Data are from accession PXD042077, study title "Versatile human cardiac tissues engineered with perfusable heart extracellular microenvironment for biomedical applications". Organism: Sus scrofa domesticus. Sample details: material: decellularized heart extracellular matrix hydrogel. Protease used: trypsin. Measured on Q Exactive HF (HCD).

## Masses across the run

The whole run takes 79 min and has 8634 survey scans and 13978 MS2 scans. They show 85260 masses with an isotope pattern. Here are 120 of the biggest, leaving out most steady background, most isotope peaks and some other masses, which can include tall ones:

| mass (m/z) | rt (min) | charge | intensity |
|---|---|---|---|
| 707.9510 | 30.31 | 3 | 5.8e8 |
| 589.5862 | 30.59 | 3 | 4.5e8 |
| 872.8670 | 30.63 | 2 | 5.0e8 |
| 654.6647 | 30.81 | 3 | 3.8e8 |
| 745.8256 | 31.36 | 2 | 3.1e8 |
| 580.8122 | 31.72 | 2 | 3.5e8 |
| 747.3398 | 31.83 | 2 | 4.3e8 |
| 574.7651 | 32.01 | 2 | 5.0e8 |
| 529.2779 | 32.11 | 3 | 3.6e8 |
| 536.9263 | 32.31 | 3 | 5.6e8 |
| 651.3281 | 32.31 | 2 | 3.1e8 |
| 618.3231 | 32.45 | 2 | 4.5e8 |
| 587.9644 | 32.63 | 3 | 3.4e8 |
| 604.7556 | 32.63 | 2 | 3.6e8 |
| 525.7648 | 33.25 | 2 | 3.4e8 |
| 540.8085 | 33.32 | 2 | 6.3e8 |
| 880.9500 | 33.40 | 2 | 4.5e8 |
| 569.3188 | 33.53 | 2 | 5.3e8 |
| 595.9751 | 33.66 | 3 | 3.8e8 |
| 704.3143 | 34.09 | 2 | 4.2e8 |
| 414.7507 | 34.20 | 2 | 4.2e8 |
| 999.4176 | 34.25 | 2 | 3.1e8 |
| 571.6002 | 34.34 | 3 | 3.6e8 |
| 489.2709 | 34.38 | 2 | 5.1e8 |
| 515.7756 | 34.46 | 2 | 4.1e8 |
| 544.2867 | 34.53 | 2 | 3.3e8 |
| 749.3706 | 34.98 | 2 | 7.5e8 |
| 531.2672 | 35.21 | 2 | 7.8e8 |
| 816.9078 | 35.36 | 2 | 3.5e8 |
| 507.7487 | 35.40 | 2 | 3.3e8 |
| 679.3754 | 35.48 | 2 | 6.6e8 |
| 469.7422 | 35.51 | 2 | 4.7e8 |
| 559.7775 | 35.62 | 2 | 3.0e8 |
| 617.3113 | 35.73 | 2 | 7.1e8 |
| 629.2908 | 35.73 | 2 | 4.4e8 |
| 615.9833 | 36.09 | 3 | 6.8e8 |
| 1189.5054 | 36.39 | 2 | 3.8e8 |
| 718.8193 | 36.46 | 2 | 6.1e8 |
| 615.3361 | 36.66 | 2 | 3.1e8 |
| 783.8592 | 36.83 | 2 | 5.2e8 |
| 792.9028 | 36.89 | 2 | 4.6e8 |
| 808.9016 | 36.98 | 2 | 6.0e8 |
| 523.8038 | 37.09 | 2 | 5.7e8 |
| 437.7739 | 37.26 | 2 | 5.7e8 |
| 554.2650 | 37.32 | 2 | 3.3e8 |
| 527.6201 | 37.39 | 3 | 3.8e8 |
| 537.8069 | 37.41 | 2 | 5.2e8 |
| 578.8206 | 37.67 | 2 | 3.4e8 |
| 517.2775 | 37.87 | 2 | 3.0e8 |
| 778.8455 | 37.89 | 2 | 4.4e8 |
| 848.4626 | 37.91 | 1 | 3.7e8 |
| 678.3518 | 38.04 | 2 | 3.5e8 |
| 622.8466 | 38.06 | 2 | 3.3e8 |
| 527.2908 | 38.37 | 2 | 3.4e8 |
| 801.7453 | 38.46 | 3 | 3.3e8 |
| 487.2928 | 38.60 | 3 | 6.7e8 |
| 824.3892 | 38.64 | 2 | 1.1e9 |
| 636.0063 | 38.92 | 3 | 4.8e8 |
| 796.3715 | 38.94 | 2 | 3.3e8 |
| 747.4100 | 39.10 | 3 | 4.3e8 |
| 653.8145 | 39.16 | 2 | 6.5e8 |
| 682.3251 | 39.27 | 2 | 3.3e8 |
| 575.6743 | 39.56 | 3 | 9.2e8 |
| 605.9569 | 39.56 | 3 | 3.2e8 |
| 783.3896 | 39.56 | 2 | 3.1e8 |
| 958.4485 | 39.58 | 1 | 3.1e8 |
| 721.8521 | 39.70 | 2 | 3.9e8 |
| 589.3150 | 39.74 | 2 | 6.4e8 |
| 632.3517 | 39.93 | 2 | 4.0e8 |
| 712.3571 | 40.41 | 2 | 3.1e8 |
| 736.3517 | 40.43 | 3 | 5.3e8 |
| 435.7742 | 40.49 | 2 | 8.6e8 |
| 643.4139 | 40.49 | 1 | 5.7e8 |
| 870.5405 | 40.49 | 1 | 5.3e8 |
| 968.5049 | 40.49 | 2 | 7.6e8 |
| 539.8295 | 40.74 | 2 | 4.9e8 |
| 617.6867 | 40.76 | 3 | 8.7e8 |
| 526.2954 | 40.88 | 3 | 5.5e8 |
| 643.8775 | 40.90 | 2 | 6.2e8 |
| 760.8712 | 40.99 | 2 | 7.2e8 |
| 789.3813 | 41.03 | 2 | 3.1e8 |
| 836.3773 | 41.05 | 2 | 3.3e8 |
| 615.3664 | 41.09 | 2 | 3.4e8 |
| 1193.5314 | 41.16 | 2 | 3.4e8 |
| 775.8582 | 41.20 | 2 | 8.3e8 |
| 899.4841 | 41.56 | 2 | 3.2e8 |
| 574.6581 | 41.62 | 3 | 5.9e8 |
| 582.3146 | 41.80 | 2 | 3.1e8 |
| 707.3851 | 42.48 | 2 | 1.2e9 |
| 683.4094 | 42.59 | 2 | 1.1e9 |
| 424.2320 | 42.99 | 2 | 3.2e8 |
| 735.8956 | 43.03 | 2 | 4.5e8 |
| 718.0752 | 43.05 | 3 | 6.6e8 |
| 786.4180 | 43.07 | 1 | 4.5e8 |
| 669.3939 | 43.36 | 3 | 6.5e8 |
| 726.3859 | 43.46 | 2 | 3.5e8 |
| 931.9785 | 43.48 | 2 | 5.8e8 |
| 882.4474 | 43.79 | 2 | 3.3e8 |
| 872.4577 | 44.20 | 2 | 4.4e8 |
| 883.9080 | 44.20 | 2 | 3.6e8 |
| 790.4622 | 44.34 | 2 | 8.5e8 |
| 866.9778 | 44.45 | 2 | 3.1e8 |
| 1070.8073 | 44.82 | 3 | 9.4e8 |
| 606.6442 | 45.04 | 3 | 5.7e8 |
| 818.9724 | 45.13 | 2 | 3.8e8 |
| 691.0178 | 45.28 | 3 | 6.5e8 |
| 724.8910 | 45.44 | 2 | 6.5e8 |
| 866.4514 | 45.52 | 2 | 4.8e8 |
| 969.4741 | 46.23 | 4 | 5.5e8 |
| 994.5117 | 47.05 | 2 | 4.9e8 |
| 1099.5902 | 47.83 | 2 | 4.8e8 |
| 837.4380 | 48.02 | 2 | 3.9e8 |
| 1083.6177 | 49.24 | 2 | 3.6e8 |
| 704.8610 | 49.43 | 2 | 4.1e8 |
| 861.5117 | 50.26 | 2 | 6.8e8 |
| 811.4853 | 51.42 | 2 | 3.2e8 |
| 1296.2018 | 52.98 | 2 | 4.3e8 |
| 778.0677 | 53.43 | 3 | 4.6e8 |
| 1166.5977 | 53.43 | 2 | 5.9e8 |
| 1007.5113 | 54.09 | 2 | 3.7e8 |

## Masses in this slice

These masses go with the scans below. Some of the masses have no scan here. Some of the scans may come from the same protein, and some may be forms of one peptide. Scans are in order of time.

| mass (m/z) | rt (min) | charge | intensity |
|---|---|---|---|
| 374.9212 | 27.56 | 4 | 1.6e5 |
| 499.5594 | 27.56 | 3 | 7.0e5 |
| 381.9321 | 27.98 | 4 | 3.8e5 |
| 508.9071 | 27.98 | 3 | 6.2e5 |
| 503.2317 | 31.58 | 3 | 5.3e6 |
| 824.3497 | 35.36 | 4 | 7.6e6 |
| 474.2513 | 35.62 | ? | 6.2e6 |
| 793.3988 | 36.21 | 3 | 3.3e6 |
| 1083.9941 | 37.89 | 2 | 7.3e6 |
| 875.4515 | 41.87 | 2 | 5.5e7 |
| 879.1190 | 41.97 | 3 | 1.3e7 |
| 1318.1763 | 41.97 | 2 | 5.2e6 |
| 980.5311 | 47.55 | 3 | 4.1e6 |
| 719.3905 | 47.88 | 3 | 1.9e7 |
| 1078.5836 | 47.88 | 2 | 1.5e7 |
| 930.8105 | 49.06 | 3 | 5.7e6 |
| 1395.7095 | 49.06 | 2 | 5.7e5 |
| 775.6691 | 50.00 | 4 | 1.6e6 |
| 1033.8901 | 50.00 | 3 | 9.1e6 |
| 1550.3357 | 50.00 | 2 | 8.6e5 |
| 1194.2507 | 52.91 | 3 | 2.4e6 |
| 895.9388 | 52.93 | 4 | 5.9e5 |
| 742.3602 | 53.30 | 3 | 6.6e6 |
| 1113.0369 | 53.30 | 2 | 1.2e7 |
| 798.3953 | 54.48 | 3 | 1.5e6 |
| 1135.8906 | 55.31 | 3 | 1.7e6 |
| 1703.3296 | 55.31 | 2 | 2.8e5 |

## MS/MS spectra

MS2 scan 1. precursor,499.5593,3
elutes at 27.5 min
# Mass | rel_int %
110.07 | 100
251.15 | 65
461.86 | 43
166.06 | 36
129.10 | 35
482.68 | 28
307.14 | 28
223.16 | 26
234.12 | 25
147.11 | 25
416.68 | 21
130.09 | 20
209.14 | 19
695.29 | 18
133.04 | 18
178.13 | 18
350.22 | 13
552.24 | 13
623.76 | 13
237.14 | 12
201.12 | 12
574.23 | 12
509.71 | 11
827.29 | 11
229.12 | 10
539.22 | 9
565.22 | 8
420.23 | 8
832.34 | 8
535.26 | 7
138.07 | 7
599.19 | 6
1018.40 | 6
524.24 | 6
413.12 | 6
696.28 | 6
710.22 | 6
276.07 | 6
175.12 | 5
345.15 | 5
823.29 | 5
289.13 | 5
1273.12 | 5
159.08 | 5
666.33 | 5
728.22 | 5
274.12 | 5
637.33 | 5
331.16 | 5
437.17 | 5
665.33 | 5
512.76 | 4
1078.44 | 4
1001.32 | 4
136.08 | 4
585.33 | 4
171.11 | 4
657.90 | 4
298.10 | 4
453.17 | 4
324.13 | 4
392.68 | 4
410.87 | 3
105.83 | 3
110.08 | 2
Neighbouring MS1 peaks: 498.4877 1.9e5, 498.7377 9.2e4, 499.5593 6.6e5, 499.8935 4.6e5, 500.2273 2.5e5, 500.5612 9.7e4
Peptide candidates:
1) LHVEGEHC[Carbamidomethyl]DIC[Carbamidomethyl]K | almost certain
Assigned peaks: 110.07 (imm. H); 129.10 (y1-18); 130.09 (y1-17); 133.04 (imm. C(cam)); 147.11 (y1); 201.12 (internal VE-28); 209.14 (internal HV-28); 223.16 (a2); 229.12 (internal VE); 237.14 (internal HV); 251.15 (b2); 274.12 (internal IC[Carbamidomethyl]); 276.07 (internal C[Carbamidomethyl]D); 289.13 (y2-18); 298.10 (internal HC[Carbamidomethyl]); 307.14 (y2); 324.13 (internal GEH); 350.22 (b3); 392.68 (b7-18^2); 413.12 (internal HC[Carbamidomethyl]D); 416.68 (y6^2); 420.23 (y3); 453.17 (internal EGEH); 461.86 (y11^3); 509.71 (y8^2); 535.26 (y4); 539.22 (b9^2); 565.22 (y9-18^2); 574.23 (y9^2); 623.76 (y10^2); 637.33 (a6); 665.33 (b6); 695.29 (y5); 832.34 (y6); 1018.40 (y8)

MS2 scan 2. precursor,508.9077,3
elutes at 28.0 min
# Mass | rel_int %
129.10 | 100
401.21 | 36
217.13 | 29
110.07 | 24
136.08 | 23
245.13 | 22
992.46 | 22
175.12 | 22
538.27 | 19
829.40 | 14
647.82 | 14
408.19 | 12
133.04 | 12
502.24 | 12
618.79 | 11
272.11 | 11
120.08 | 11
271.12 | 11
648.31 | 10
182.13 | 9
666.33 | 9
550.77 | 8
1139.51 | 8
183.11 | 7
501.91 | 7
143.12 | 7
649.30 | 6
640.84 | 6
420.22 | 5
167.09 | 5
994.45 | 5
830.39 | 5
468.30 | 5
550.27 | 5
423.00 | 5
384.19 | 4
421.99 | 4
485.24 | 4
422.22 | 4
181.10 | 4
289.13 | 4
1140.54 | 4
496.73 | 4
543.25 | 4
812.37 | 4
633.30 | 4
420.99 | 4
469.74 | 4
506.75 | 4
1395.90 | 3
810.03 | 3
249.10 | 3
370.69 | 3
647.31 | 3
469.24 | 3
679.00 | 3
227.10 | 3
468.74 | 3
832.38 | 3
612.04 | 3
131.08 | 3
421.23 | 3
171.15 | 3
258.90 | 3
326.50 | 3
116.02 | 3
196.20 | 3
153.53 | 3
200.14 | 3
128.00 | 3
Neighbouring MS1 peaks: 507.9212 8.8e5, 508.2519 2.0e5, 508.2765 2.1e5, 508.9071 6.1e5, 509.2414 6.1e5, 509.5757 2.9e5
Peptide candidates:
1) C[Carbamidomethyl]KPFYYQHPER | highly likely
Assigned peaks: 110.07 (imm. H); 120.08 (imm. F); 133.04 (a1); 136.08 (imm. Y); 175.12 (y1); 217.13 (internal PF-28); 227.10 (internal PE); 245.13 (internal PF); 271.12 (b2-18); 272.11 (b2-17); 289.13 (b2); 384.19 (y3-17); 401.21 (y3); 408.19 (internal PFY); 496.73 (y7^2); 538.27 (y4); 618.79 (y9^2); 648.31 (y5-18); 649.30 (y5-17); 666.33 (y5); 812.37 (y6-17); 829.40 (y6); 992.46 (y7); 1139.51 (y8)

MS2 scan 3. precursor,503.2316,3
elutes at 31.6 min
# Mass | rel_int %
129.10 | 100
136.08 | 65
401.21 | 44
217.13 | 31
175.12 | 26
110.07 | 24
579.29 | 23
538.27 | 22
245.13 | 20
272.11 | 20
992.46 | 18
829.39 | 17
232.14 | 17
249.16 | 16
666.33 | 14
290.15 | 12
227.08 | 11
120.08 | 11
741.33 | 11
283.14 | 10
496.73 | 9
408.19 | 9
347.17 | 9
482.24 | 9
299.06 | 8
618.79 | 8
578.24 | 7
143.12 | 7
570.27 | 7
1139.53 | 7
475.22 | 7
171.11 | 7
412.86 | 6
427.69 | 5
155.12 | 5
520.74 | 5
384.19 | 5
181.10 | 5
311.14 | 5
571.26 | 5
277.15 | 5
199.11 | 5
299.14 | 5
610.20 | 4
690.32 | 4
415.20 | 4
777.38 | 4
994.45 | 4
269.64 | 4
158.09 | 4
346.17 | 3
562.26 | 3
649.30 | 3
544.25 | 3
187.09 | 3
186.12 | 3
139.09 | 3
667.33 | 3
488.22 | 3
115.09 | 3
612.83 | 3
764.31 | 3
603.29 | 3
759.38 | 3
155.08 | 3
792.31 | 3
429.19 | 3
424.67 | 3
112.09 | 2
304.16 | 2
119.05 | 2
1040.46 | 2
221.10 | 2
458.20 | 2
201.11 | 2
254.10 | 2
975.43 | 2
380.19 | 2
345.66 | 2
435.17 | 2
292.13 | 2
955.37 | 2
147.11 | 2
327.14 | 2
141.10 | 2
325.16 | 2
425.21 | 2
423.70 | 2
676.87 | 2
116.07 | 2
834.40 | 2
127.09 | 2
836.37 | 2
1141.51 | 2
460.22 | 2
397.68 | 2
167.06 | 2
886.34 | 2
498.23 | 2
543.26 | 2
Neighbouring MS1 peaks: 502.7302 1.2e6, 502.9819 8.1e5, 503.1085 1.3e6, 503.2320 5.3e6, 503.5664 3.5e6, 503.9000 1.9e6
Compared with scan 2, this peptide measures about 17.03 Da lighter. Shared peaks include that scan's y3, y4, y5, y6, y7, y7^2, y8 and y9^2. Moved by the same mass: that scan's b2 to 272.11.
Peptide candidates:
1) C[Pyro-carbamidomethyl]KPFYYQHPER | more likely than not
Assigned peaks: 110.07 (imm. H); 112.09 (imm. R-17); 120.08 (imm. F); 136.08 (imm. Y); 158.09 (y1-17); 175.12 (y1); 201.11 (y3^2); 217.13 (internal PF-28); 245.13 (internal PF); 254.10 (b2-18); 269.64 (y4^2); 272.11 (b2); 283.14 (internal FY-28); 292.13 (internal YQ); 299.14 (internal YY-28); 304.16 (y2); 311.14 (internal FY); 325.16 (y5-17^2); 327.14 (internal YY); 384.19 (y3-17); 401.21 (y3); 408.19 (internal PFY); 412.86 (y9^3); 415.20 (y6^2); 429.19 (internal YQH); 488.22 (y7-17^2); 496.73 (y7^2); 538.27 (y4); 570.27 (y8^2); 618.79 (y9^2); 649.30 (y5-17); 666.33 (y5); 829.39 (y6); 975.43 (y7-17); 992.46 (y7); 1139.53 (y8)

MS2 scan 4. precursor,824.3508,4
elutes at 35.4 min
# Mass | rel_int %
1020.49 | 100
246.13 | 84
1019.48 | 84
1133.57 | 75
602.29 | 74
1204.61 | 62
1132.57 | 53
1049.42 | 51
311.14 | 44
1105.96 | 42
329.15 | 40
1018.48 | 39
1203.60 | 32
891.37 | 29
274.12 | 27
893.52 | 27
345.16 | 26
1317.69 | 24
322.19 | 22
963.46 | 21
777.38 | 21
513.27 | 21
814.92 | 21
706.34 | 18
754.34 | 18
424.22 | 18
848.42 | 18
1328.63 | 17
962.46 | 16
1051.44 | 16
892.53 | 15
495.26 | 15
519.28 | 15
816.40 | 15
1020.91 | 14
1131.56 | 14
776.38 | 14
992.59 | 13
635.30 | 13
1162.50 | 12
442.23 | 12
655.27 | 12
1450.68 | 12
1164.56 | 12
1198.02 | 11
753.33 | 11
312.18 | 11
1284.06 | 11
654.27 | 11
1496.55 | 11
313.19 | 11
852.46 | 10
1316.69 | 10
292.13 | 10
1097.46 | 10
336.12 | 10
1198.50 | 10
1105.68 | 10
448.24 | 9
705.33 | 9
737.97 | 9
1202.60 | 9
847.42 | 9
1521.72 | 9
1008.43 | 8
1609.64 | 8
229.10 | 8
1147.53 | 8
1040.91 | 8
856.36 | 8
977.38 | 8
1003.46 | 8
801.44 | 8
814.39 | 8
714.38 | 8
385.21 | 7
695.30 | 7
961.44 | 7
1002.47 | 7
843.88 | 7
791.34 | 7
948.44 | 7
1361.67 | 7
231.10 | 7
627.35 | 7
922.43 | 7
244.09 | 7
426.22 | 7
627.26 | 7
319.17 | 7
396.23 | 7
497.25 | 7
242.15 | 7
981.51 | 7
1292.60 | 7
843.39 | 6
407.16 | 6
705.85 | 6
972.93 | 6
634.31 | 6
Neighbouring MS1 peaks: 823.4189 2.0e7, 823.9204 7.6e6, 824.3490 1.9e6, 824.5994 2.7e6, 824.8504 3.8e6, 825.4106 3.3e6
Peptide candidates:
1) C[Carbamidomethyl]LAGYYGDAIIGSGDHC[Carbamidomethyl]RPC[Carbamidomethyl]PC[Carbamidomethyl]PDGPESGR | highly likely
Assigned peaks: 242.15 (internal LAG); 244.09 (internal GDA); 246.13 (a2); 274.12 (b2); 292.13 (internal AGY); 319.17 (y3); 336.12 (internal YGD); 345.16 (b3); 407.16 (internal YGDA); 602.29 (y6); 856.36 (y24^3); 891.37 (y15^2); 1020.91 (y18^2); 1040.91 (y19-17^2); 1049.42 (y19^2); 1105.96 (y20^2); 1162.50 (y21^2); 1198.02 (y22^2)

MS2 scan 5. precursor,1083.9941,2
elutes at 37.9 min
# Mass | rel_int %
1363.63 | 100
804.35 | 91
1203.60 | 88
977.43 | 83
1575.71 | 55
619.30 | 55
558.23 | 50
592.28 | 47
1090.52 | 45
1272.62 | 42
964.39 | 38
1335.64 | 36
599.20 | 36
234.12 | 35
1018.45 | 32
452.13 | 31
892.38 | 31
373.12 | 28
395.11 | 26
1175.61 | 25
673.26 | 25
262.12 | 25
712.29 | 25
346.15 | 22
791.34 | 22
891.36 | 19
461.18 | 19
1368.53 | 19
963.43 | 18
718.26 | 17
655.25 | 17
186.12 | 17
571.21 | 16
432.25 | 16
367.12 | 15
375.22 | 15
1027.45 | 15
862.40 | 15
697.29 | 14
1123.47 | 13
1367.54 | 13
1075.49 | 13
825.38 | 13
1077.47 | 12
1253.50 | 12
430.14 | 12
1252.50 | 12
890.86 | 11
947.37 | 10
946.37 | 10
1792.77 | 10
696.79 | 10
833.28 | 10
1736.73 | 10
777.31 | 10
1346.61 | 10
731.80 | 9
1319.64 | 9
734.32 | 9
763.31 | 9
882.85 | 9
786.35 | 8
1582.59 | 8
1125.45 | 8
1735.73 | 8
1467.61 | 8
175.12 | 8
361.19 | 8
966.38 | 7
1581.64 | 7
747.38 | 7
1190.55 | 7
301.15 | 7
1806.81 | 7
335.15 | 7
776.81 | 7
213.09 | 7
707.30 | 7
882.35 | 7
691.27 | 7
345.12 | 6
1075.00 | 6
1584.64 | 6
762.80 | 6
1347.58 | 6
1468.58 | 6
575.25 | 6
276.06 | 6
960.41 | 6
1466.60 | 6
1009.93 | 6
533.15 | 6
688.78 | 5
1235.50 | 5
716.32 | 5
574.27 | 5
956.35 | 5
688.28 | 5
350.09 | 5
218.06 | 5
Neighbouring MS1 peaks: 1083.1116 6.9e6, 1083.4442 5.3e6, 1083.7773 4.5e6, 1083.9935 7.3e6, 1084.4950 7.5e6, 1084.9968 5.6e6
Peptide candidates:
1) [Carbamidomethyl]-GFVTERDDILC[Carbamidomethyl]PDC[Carbamidomethyl]GKDI | more likely than not
Assigned peaks: 186.12 (internal GK); 213.09 (internal PD); 218.06 (internal C[Carbamidomethyl]G); 234.12 (a2); 262.12 (b2); 276.06 (internal DC[Carbamidomethyl]); 301.15 (internal GKD); 346.15 (internal C[Carbamidomethyl]GK); 361.19 (b3); 373.12 (internal C[Carbamidomethyl]PD); 375.22 (y3); 430.14 (internal PDC[Carbamidomethyl]G); 432.25 (y4); 461.18 (internal DC[Carbamidomethyl]GK); 533.15 (internal C[Carbamidomethyl]PDC[Carbamidomethyl]); 558.23 (internal PDC[Carbamidomethyl]GK); 574.27 (y5-18); 575.25 (y5-17); 592.28 (y5); 673.26 (internal PDC[Carbamidomethyl]GKD); 707.30 (y6); 747.38 (b6); 786.35 (y7-18); 804.35 (y7); 862.40 (b7); 946.37 (y8-18); 947.37 (y8-17); 960.41 (b8-17); 964.39 (y8); 977.43 (b8); 1009.93 (b17-17^2); 1018.45 (b17^2); 1075.49 (precursor-17^2); 1077.47 (y9); 1090.52 (b9); 1175.61 (a10); 1190.55 (y10); 1203.60 (b10); 1335.64 (a11); 1346.61 (b11-17); 1363.63 (b11); 1575.71 (b13); 1735.73 (b14); 1736.73 (b14 isotope); 1792.77 (b15); 1806.81 (y15)

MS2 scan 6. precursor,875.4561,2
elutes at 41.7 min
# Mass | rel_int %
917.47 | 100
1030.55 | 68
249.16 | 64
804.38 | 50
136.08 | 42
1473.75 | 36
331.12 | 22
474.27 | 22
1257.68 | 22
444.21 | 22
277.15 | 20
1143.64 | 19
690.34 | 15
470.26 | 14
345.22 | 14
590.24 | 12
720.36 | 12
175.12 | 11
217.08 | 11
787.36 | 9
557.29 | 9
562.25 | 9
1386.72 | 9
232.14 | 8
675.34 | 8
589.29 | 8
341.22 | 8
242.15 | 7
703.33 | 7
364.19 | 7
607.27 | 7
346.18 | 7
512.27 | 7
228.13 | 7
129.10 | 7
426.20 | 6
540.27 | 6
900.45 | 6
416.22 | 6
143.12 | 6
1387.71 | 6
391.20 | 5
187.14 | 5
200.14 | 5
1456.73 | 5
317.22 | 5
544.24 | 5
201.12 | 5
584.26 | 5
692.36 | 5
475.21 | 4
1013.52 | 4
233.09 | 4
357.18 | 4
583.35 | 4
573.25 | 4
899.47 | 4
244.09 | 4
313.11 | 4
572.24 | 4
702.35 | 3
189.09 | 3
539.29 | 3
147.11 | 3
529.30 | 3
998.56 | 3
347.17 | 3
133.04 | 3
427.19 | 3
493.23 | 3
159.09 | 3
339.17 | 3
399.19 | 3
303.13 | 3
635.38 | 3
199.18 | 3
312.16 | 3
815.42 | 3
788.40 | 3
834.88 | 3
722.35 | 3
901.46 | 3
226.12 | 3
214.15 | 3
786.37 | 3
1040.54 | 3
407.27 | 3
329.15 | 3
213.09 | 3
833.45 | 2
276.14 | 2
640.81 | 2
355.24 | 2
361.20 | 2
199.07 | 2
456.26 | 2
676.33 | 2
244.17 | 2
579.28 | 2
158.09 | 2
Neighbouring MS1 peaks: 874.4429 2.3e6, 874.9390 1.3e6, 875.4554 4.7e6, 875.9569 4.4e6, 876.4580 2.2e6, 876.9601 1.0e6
Peptide candidates:
1) YISENLIINTDELGR | almost certain
Assigned peaks: 136.08 (imm. Y); 158.09 (y1-17); 175.12 (y1); 189.09 (internal SE-28); 199.07 (internal SE-18); 200.14 (internal NL-28); 201.12 (internal IS); 217.08 (internal SE); 228.13 (internal NL); 232.14 (y2); 244.09 (internal EN); 249.16 (a2); 277.15 (b2); 313.11 (internal SEN-18); 331.12 (internal SEN); 339.17 (internal ENL-18); 341.22 (internal NLI); 345.22 (y3); 346.18 (b3-18); 357.18 (internal ENL); 364.19 (b3); 444.21 (internal ISEN); 456.26 (y4-18); 470.26 (internal ENLI); 474.27 (y4); 493.23 (b4); 589.29 (y5); 590.24 (b5-17); 607.27 (b5); 690.34 (y6); 692.36 (a6); 702.35 (b6-18); 703.33 (b6-17); 720.36 (b6); 786.37 (y7-18); 787.36 (y7-17); 804.38 (y7); 815.42 (b7-18); 833.45 (b7); 899.47 (y8-18); 900.45 (y8-17); 917.47 (y8); 1013.52 (y9-17); 1030.55 (y9); 1143.64 (y10); 1257.68 (y11); 1386.72 (y12); 1456.73 (y13-17); 1473.75 (y13)

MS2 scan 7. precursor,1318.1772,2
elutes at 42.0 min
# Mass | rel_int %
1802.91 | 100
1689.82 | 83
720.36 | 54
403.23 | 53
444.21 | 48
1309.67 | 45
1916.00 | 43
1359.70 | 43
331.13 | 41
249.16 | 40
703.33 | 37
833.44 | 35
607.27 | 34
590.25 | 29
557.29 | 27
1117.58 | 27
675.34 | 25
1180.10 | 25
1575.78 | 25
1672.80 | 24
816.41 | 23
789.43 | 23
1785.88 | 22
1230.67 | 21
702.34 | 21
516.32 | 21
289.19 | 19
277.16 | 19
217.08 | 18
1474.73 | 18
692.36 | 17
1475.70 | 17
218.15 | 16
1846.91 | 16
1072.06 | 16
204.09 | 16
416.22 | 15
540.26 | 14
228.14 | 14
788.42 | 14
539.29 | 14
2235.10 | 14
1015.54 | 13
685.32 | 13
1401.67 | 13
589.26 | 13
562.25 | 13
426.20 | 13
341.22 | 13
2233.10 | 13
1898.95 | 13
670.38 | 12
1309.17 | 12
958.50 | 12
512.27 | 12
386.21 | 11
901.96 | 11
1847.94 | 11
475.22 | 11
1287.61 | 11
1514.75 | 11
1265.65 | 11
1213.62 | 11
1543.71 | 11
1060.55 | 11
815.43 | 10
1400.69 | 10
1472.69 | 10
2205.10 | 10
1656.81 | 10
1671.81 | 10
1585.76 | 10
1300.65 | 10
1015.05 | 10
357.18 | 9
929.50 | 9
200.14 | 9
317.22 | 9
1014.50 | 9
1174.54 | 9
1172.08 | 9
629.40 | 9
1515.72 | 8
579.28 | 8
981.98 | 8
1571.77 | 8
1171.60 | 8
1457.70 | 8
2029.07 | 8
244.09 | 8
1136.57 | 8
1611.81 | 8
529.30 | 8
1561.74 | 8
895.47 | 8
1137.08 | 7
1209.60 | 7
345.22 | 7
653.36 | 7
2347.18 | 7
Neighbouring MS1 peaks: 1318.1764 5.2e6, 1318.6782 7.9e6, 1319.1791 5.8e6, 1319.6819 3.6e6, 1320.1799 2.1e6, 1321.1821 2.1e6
Relative to scan 6, this peptide measures about 885.44 Da heavier. Recurring here: scan 6's b2, b5, b6 and b7. Shifted by that mass: scan 6's y1 to 1060.55 (y9 here), y2 to 1117.58 (y10 here), y3 to 1230.67 (y11 here), y4 to 1359.70 (y12 here), y5 to 1474.73 (y13 here).
Peptide candidates:
1) YISENLIINTDELGRDC[Carbamidomethyl]LINAAK | almost certain
Assigned peaks: 200.14 (y2-18); 217.08 (internal SE); 218.15 (y2); 228.14 (internal NL); 244.09 (internal EN); 249.16 (a2); 277.16 (b2); 289.19 (y3); 331.13 (internal SEN); 341.22 (internal NLI); 357.18 (internal ENL); 386.21 (y4-17); 403.23 (y4); 444.21 (internal ISEN); 475.22 (b4-18); 516.32 (y5); 589.26 (b5-18); 590.25 (b5-17); 607.27 (b5); 629.40 (y6); 692.36 (a6); 702.34 (b6-18); 703.33 (b6-17); 720.36 (b6); 789.43 (y7); 815.43 (b7-18); 816.41 (b7-17); 833.44 (b7); 901.96 (y16^2); 929.50 (b8-17); 958.50 (y17^2); 1015.05 (y18^2); 1060.55 (y9); 1072.06 (y19^2); 1117.58 (y10); 1136.57 (y20^2); 1171.60 (y21-17^2); 1180.10 (y21^2); 1209.60 (b21^2); 1213.62 (y11-17); 1230.67 (y11); 1309.17 (precursor-18^2); 1309.67 (precursor-17^2); 1359.70 (y12); 1457.70 (y13-17); 1474.73 (y13); 1575.78 (b14); 1671.81 (y15-18); 1672.80 (y15-17); 1689.82 (y15); 1785.88 (y16-17); 1802.91 (y16); 1846.91 (b16); 1898.95 (y17-17); 1916.00 (y17); 2029.07 (y18); 2233.10 (b19); 2347.18 (b20)

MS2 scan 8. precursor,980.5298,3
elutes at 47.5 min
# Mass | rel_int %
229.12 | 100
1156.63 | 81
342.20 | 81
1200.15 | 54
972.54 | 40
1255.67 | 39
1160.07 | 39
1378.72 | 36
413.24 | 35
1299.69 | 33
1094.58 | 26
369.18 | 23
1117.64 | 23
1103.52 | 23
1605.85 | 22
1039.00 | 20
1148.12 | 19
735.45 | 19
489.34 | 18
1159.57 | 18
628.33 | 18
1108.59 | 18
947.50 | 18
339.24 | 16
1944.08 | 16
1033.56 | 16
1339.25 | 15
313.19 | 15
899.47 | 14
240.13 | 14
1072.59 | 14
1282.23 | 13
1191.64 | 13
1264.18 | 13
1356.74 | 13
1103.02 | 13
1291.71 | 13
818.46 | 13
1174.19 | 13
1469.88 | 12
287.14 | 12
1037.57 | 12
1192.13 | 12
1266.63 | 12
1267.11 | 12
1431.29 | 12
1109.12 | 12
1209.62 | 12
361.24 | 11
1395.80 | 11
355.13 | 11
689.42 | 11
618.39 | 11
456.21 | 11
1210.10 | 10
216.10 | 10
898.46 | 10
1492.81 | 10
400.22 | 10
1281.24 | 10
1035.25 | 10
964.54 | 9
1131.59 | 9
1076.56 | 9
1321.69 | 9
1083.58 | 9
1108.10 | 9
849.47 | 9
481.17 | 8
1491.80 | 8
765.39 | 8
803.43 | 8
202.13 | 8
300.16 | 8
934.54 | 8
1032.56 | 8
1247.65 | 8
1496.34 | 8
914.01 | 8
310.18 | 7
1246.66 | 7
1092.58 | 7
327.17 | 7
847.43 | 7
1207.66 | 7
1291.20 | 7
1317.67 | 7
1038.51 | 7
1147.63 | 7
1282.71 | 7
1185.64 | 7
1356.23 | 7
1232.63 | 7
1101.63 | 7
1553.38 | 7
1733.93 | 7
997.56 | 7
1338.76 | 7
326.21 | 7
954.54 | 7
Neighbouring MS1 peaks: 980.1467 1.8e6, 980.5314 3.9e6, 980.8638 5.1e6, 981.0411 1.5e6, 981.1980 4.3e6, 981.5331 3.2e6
Peptide candidates:
1) DILAQSPAAEPLKNIGNLFEEAEKLTK | almost certain
Assigned peaks: 216.10 (internal QS); 229.12 (b2); 240.13 (internal PAA); 287.14 (internal AQS); 313.19 (internal LAQ); 327.17 (internal SPAA); 339.24 (internal PLK); 342.20 (b3); 361.24 (y3); 369.18 (internal PAAE); 400.22 (internal LAQS); 413.24 (b4); 489.34 (y4); 618.39 (y5); 628.33 (b6); 689.42 (y6); 803.43 (y14^2); 818.46 (y7); 947.50 (y8); 972.54 (y17^2); 1072.59 (y19^2); 1076.56 (y9-18); 1094.58 (y9); 1108.10 (y20^2); 1147.63 (y21-18^2); 1148.12 (y21-17^2); 1156.63 (y21^2); 1191.64 (y22-17^2); 1200.15 (y22^2); 1207.66 (y10); 1255.67 (y23-17^2); 1264.18 (y23^2); 1299.69 (y24^2); 1321.69 (y11); 1356.23 (y25^2); 1356.74 (y25^2 isotope); 1378.72 (y12); 1491.80 (y13); 1492.81 (y13 isotope); 1605.85 (y14); 1944.08 (y17)

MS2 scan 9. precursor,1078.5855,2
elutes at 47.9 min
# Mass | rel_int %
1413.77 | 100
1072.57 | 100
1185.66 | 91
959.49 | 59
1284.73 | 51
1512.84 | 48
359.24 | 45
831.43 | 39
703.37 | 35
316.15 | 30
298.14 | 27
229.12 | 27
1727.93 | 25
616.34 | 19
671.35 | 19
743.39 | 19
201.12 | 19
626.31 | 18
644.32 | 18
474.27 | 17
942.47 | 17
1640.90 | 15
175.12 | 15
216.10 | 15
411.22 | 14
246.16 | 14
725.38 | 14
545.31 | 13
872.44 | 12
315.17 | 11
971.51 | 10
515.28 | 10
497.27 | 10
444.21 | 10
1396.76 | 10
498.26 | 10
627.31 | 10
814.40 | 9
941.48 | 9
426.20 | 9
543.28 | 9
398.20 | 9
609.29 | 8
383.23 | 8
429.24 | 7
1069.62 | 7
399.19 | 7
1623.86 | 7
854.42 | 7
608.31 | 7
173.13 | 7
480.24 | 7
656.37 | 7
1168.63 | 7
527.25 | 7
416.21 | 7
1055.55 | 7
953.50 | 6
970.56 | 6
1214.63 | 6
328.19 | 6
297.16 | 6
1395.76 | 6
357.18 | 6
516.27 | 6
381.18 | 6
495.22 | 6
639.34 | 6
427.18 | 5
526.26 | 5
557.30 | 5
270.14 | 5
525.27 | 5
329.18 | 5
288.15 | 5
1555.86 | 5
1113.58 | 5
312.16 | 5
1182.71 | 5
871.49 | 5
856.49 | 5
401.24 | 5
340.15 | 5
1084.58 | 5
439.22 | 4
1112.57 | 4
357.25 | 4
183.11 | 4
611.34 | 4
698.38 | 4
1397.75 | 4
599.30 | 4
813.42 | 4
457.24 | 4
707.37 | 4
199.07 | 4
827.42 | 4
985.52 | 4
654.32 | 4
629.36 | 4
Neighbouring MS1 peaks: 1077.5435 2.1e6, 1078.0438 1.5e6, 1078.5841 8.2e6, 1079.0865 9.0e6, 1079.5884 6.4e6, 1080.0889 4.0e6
Peptide candidates:
1) VESLSQVEVILQQSAADIAR | almost certain
Assigned peaks: 175.12 (y1); 201.12 (a2); 216.10 (internal SQ); 229.12 (b2); 246.16 (y2); 288.15 (a3); 297.16 (internal SQV-18); 298.14 (b3-18); 315.17 (internal SQV); 316.15 (b3); 328.19 (internal VEV); 329.18 (internal LSQ); 357.18 (internal QVE); 359.24 (y3); 401.24 (a4); 411.22 (b4-18); 416.21 (internal SLSQ); 429.24 (b4); 444.21 (internal SQVE); 457.24 (y4-17); 474.27 (y4); 498.26 (b5-18); 516.27 (b5); 616.34 (y6); 626.31 (b6-18); 644.32 (b6); 698.38 (y13-18^2); 703.37 (y7); 725.38 (b7-18); 743.39 (b7); 813.42 (y8-18); 814.40 (y8-17); 831.43 (y8); 854.42 (b8-18); 872.44 (b8); 941.48 (y9-18); 942.47 (y9-17); 953.50 (b9-18); 959.49 (y9); 971.51 (b9); 1055.55 (y10-17); 1072.57 (y10); 1084.58 (b10); 1168.63 (y11-17); 1185.66 (y11); 1284.73 (y12); 1395.76 (y13-18); 1396.76 (y13-18 isotope); 1413.77 (y13); 1512.84 (y14); 1623.86 (y15-17); 1640.90 (y15); 1727.93 (y16)

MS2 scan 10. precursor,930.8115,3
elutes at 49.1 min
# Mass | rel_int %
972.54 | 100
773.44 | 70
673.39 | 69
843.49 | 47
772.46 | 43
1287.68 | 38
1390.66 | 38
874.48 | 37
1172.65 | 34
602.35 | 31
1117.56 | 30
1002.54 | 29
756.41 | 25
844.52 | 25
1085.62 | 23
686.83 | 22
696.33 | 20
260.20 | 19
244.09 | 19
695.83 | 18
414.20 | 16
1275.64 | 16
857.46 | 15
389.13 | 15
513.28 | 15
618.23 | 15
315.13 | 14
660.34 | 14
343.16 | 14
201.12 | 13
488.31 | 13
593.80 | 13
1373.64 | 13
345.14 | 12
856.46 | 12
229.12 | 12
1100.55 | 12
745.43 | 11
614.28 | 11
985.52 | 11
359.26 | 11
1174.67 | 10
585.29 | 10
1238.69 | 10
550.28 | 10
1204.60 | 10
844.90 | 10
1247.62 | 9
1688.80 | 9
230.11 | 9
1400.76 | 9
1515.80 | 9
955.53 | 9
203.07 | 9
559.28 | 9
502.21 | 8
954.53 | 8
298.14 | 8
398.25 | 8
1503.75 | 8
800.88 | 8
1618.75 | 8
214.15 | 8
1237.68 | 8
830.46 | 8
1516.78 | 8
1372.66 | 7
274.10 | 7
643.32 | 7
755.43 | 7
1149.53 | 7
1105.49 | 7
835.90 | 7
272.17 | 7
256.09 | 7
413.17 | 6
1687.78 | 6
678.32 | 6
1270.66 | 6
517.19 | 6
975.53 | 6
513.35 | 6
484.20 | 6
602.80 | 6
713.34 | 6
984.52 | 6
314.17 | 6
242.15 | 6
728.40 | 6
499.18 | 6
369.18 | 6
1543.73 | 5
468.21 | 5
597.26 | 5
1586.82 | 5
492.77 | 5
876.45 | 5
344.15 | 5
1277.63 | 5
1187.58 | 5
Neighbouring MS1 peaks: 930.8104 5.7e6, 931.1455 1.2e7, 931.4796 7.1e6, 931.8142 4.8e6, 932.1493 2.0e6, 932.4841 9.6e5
Peptide candidates:
1) QIRDFLTQDSADLDSIEAVANEVLK | almost certain
Assigned peaks: 201.12 (internal SI); 203.07 (internal DS); 214.15 (a2); 229.12 (internal DL); 230.11 (internal TQ); 242.15 (b2); 244.09 (internal QD); 256.09 (internal DSA-18); 260.20 (y2); 274.10 (internal DSA); 314.17 (internal IEA); 315.13 (internal ANE); 343.16 (internal NEV); 344.15 (internal DLD); 345.14 (internal TQD); 359.26 (y3); 389.13 (internal DSAD); 398.25 (b3); 488.31 (y4); 492.77 (b8-18^2); 513.28 (b4); 550.28 (b9-18^2); 559.28 (b9^2); 593.80 (b10-18^2); 602.35 (y5); 602.80 (b10^2); 643.32 (b5-17); 660.34 (b5); 673.39 (y6); 686.83 (b12-18^2); 695.83 (b12^2); 745.43 (a6); 755.43 (b6-18); 756.41 (b6-17); 772.46 (y7); 773.44 (b6); 800.88 (b14-18^2); 843.49 (y8); 844.90 (b15-17^2); 856.46 (b7-18); 857.46 (b7-17); 874.48 (b7); 954.53 (y9-18); 955.53 (y9-18 isotope); 972.54 (y9); 984.52 (b8-18); 985.52 (b8-17); 1002.54 (b8); 1085.62 (y10); 1100.55 (b9-17); 1117.56 (b9); 1172.65 (y11); 1187.58 (b10-17); 1204.60 (b10); 1270.66 (y12-17); 1275.64 (b11); 1287.68 (y12); 1372.66 (b12-18); 1373.64 (b12-17); 1390.66 (b12); 1400.76 (y13); 1503.75 (b13); 1515.80 (y14); 1586.82 (y15); 1618.75 (b14); 1687.78 (b15-18)

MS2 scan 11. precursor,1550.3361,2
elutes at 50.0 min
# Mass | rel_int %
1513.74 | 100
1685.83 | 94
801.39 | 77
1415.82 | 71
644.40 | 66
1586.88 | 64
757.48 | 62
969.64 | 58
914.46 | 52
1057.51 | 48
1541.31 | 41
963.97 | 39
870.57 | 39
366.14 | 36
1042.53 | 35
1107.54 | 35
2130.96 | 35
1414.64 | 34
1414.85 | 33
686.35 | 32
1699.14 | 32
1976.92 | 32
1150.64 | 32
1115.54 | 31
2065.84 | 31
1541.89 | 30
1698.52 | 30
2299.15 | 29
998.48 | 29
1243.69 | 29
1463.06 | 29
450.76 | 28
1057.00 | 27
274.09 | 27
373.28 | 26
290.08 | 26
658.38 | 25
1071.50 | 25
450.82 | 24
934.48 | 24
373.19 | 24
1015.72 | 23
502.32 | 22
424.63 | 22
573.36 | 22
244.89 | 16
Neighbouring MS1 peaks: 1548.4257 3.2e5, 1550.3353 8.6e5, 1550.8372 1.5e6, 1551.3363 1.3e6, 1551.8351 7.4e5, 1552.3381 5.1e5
Peptide candidates:
1) VLC[Carbamidomethyl]ELADLQDKEVGDGTTSVVIIAAELLK | almost certain
Assigned peaks: 373.19 (b3); 373.28 (y3); 502.32 (y4); 573.36 (y5); 644.40 (y6); 686.35 (b6); 757.48 (y7); 801.39 (b7); 870.57 (y8); 914.46 (b8); 963.97 (b18-18^2); 969.64 (y9); 1042.53 (b9); 1057.00 (b20-18^2); 1057.51 (b20-17^2); 1115.54 (b21^2); 1414.85 (y14); 1513.74 (b13); 1541.31 (precursor-18^2); 1586.88 (y16); 1685.83 (b15)

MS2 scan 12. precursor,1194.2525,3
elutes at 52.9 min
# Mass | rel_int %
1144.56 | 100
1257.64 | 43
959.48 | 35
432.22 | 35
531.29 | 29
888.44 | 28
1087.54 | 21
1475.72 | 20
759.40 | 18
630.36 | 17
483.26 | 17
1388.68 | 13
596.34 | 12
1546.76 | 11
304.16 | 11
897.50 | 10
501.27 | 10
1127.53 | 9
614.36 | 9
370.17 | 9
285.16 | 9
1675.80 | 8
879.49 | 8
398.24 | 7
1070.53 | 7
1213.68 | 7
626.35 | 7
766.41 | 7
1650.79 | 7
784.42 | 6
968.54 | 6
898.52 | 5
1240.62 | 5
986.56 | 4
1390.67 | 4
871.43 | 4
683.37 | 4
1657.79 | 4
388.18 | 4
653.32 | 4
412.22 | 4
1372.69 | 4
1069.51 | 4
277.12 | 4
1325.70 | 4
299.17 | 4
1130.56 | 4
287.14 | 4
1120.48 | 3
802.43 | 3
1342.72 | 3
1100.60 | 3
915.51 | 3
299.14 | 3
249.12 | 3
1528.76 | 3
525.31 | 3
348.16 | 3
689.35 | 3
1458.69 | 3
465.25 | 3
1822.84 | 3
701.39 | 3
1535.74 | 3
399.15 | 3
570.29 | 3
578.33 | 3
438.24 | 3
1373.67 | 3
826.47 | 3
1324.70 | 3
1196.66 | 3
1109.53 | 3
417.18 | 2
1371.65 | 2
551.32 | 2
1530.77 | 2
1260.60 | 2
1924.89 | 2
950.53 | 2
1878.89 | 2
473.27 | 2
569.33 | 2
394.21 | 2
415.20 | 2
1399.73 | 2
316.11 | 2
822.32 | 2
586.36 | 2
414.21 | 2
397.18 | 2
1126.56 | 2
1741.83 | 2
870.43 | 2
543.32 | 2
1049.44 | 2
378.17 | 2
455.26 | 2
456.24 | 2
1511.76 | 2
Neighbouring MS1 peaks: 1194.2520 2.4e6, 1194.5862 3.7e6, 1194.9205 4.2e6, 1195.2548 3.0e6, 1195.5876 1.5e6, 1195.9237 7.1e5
Peptide candidates:
1) ASGATILSTLANLEGEETFEASMLGQAEEVVQER | almost certain
Assigned peaks: 249.12 (internal TF); 277.12 (internal FE); 287.14 (b4); 299.17 (internal LAN); 304.16 (y2); 316.11 (internal EGE); 348.16 (internal FEA); 370.17 (b5-18); 378.17 (internal ETF); 388.18 (b5); 414.21 (y3-18); 415.20 (y3-17); 432.22 (y3); 473.27 (a6); 483.26 (b6-18); 501.27 (b6); 531.29 (y4); 586.36 (a7); 596.34 (b7-18); 614.36 (b7); 630.36 (y5); 683.37 (b8-18); 701.39 (b8); 759.40 (y6); 784.42 (b9-18); 802.43 (b9); 870.43 (y7-18); 888.44 (y7); 897.50 (b10-18); 915.51 (b10); 959.48 (y8); 968.54 (b11-18); 986.56 (b11); 1070.53 (y9-17); 1087.54 (y9); 1100.60 (b12); 1126.56 (y10-18); 1127.53 (y10-17); 1144.56 (y10); 1196.66 (b13-17); 1213.68 (b13); 1240.62 (y11-17); 1257.64 (y11); 1324.70 (b14-18); 1325.70 (b14-17); 1342.72 (b14); 1371.65 (y12-17); 1388.68 (y12); 1399.73 (b15); 1458.69 (y13-17); 1475.72 (y13); 1511.76 (b16-17); 1546.76 (y14); 1657.79 (y15-18); 1675.80 (y15)

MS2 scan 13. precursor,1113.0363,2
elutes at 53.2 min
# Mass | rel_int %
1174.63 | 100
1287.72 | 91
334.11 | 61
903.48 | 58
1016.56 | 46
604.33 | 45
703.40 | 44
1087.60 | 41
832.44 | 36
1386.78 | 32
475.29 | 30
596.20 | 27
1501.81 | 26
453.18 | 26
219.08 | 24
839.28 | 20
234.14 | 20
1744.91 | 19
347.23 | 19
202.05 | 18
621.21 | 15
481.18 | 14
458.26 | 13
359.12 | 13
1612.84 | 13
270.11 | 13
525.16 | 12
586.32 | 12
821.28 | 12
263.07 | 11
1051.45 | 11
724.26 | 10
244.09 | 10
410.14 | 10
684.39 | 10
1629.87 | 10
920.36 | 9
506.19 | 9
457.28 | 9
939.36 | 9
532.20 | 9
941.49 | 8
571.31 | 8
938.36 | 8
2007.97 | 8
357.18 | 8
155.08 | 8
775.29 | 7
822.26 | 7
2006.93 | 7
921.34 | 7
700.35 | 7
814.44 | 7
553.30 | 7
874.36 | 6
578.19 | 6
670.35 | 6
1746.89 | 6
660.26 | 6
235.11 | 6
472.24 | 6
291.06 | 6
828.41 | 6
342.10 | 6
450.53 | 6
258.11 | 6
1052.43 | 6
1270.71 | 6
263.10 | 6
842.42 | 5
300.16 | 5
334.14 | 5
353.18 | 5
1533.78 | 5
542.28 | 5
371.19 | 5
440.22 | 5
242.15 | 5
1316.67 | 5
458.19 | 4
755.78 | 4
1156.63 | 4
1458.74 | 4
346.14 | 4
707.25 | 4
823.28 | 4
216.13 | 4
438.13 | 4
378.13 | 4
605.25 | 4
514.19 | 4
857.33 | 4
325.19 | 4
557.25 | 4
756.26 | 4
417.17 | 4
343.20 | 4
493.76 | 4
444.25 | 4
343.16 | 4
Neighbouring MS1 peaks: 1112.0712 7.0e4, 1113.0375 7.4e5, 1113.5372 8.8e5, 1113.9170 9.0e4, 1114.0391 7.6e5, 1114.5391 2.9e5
Peptide candidates:
1) AM[Oxidation]DFDQDVLSALAEVEQLSK | almost certain
Assigned peaks: 155.08 (b2-64); 216.13 (y2-18); 219.08 (b2); 234.14 (y2); 235.11 (internal DF-28); 242.15 (internal QL); 244.09 (internal DQ); 258.11 (internal EQ); 263.07 (internal M[Oxidation]D); 263.10 (internal DF); 270.11 (b3-64); 300.16 (internal AEV); 334.11 (b3); 343.16 (internal QDV); 343.20 (internal SALA); 347.23 (y3); 353.18 (internal EQL-18); 357.18 (internal VEQ); 359.12 (internal DQD); 371.19 (internal EQL); 378.13 (internal DFD); 410.14 (internal M[Oxidation]DF); 417.17 (b4-64); 453.18 (a4); 457.28 (y4-18); 458.19 (internal DQDV); 458.26 (y4-17); 475.29 (y4); 481.18 (b4); 506.19 (internal DFDQ); 525.16 (internal M[Oxidation]DFD); 532.20 (b5-64); 578.19 (b5-18); 586.32 (y5-18); 596.20 (b5); 604.33 (y5); 660.26 (b6-64); 703.40 (y6); 724.26 (b6); 775.29 (b7-64); 821.28 (b7-18); 822.26 (b7-17); 832.44 (y7); 839.28 (b7); 874.36 (b8-64); 903.48 (y8); 938.36 (b8); 939.36 (b8 isotope); 1016.56 (y9); 1051.45 (b9); 1087.60 (y10); 1156.63 (y11-18); 1174.63 (y11); 1287.72 (y12); 1386.78 (y13); 1501.81 (y14); 1612.84 (y15-17); 1629.87 (y15); 1744.91 (y16)

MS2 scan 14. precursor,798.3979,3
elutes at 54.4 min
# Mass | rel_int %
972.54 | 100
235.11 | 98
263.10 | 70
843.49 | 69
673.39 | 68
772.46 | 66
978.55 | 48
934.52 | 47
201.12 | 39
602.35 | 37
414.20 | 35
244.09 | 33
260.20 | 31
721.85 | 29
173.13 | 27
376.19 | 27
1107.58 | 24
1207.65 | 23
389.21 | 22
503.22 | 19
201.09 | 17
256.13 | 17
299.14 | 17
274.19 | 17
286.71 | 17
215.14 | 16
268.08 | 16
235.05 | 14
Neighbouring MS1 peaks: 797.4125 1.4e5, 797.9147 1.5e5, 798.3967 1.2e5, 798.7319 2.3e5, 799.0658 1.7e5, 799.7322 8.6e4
Relative to scan 10, this peptide measures about 397.24 Da lighter. The peaks in common include that scan's y2, y5, y6, y7, y8 and y9. Shifted by that mass: that scan's b5 to 263.10 (b2 here), b6 to 376.19 (b3 here).
Peptide candidates:
1) DFLTQDSADLDSIEAVANEVLK | highly likely
Assigned peaks: 173.13 (internal SI-28); 201.09 (internal EA); 201.12 (internal SI); 215.14 (internal LT); 235.11 (a2); 244.09 (internal QD); 260.20 (y2); 263.10 (b2); 376.19 (b3); 414.20 (internal VANE); 602.35 (y5); 673.39 (y6); 772.46 (y7); 843.49 (y8); 972.54 (y9)

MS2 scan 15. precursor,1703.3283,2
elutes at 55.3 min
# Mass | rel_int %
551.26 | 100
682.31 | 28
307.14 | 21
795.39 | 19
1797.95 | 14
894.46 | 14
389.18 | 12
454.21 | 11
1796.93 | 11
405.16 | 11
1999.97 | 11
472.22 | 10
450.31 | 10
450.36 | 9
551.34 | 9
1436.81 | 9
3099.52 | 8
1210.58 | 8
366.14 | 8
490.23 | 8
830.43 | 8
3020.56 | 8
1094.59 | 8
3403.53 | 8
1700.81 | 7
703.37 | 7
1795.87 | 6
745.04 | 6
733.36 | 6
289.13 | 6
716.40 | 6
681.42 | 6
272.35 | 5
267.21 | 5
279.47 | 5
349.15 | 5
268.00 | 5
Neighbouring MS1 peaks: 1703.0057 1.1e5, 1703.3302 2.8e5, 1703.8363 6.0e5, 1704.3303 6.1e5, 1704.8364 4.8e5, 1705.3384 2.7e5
Peptide candidates:
1) LELPQYTSSDSSVDSPYTLIDSLVLMPFC[Carbamidomethyl]K | highly likely
Assigned peaks: 289.13 (y2-18); 307.14 (y2); 389.18 (internal PQY); 405.16 (internal PFC[Carbamidomethyl]); 454.21 (y3); 490.23 (internal PQYT); 551.26 (y4); 682.31 (y5); 795.39 (y6); 894.46 (y7); 1094.59 (y9); 1796.93 (y15); 3099.52 (b28)

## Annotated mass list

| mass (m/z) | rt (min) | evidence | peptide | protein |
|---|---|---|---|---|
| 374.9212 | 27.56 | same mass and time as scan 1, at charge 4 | LHVEGEHC[Carbamidomethyl]DIC[Carbamidomethyl]K | Laminin subunit beta-1 (A0A8D1QYF3) |
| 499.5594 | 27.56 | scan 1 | LHVEGEHC[Carbamidomethyl]DIC[Carbamidomethyl]K | Laminin subunit beta-1 (A0A8D1QYF3) |
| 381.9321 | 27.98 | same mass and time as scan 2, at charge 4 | C[Carbamidomethyl]KPFYYQHPER | Laminin subunit beta-1 (A0A8D1QYF3) |
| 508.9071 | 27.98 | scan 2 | C[Carbamidomethyl]KPFYYQHPER | Laminin subunit beta-1 (A0A8D1QYF3) |
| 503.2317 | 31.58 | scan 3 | C[Pyro-carbamidomethyl]KPFYYQHPER (uncertain) | Laminin subunit beta-1 (A0A8D1QYF3), if the peptide is right |
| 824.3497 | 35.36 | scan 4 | C[Carbamidomethyl]LAGYYGDAIIGSGDHC[Carbamidomethyl]RPC[Carbamidomethyl]PC[Carbamidomethyl]PDGPESGR | Laminin subunit beta-1 (A0A8D1QYF3) |
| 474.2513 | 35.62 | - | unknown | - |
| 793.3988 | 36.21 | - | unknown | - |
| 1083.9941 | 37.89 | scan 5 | [Carbamidomethyl]-GFVTERDDILC[Carbamidomethyl]PDC[Carbamidomethyl]GKDI (uncertain) | Four and a half LIM domains 2 (A0A8D0RCU1), if the peptide is right |
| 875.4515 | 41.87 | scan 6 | YISENLIINTDELGR | T-complex protein 1 subunit alpha (A0A8D1D132) |
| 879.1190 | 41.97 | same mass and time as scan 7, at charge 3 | YISENLIINTDELGRDC[Carbamidomethyl]LINAAK | T-complex protein 1 subunit alpha (A0A8D1D132) |
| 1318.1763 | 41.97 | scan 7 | YISENLIINTDELGRDC[Carbamidomethyl]LINAAK | T-complex protein 1 subunit alpha (A0A8D1D132) |
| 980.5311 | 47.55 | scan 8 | DILAQSPAAEPLKNIGNLFEEAEKLTK | Laminin subunit beta-1 (A0A8D1QYF3) |
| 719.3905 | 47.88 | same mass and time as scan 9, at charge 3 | VESLSQVEVILQQSAADIAR | Laminin subunit beta-1 (A0A8D1QYF3) |
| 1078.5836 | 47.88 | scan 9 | VESLSQVEVILQQSAADIAR | Laminin subunit beta-1 (A0A8D1QYF3) |
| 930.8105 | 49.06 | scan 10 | QIRDFLTQDSADLDSIEAVANEVLK | Laminin subunit beta-1 (A0A8D1QYF3) |
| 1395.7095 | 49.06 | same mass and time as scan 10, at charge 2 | QIRDFLTQDSADLDSIEAVANEVLK | Laminin subunit beta-1 (A0A8D1QYF3) |
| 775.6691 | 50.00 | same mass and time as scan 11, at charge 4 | VLC[Carbamidomethyl]ELADLQDKEVGDGTTSVVIIAAELLK | T-complex protein 1 subunit alpha (A0A8D1D132) |
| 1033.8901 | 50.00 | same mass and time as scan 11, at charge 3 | VLC[Carbamidomethyl]ELADLQDKEVGDGTTSVVIIAAELLK | T-complex protein 1 subunit alpha (A0A8D1D132) |
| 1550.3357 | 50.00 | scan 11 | VLC[Carbamidomethyl]ELADLQDKEVGDGTTSVVIIAAELLK | T-complex protein 1 subunit alpha (A0A8D1D132) |
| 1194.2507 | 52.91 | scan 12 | ASGATILSTLANLEGEETFEASMLGQAEEVVQER | T-complex protein 1 subunit alpha (A0A8D1D132) |
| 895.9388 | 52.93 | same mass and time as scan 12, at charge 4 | ASGATILSTLANLEGEETFEASMLGQAEEVVQER | T-complex protein 1 subunit alpha (A0A8D1D132) |
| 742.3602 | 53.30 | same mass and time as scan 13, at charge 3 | AM[Oxidation]DFDQDVLSALAEVEQLSK | Laminin subunit beta-1 (A0A8D1QYF3) |
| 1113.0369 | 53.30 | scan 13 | AM[Oxidation]DFDQDVLSALAEVEQLSK | Laminin subunit beta-1 (A0A8D1QYF3) |
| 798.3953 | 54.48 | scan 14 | DFLTQDSADLDSIEAVANEVLK | Laminin subunit beta-1 (A0A8D1QYF3) |
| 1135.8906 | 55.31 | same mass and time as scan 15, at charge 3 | LELPQYTSSDSSVDSPYTLIDSLVLMPFC[Carbamidomethyl]K | Laminin subunit beta-1 (A0A8D1QYF3) |
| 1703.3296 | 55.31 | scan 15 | LELPQYTSSDSSVDSPYTLIDSLVLMPFC[Carbamidomethyl]K | Laminin subunit beta-1 (A0A8D1QYF3) |

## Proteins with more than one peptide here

- Scans 1, 2, 4, 8, 9, 10, 13, 14 and 15: 9 peptides of Laminin subunit beta-1 (A0A8D1QYF3). These scans cover residues 471-481, 524-535, 776-805, 992-1021, 1326-1352, 1538-1557, 1600-1624 and 1645-1664 of its 1848 residues. Scan 3 may belong here too.
- Scans 6, 7, 11 and 12: 4 peptides of T-complex protein 1 subunit alpha (A0A8D1D132). These scans cover residues 77-105, 134-156 and 325-358 of its 559 residues.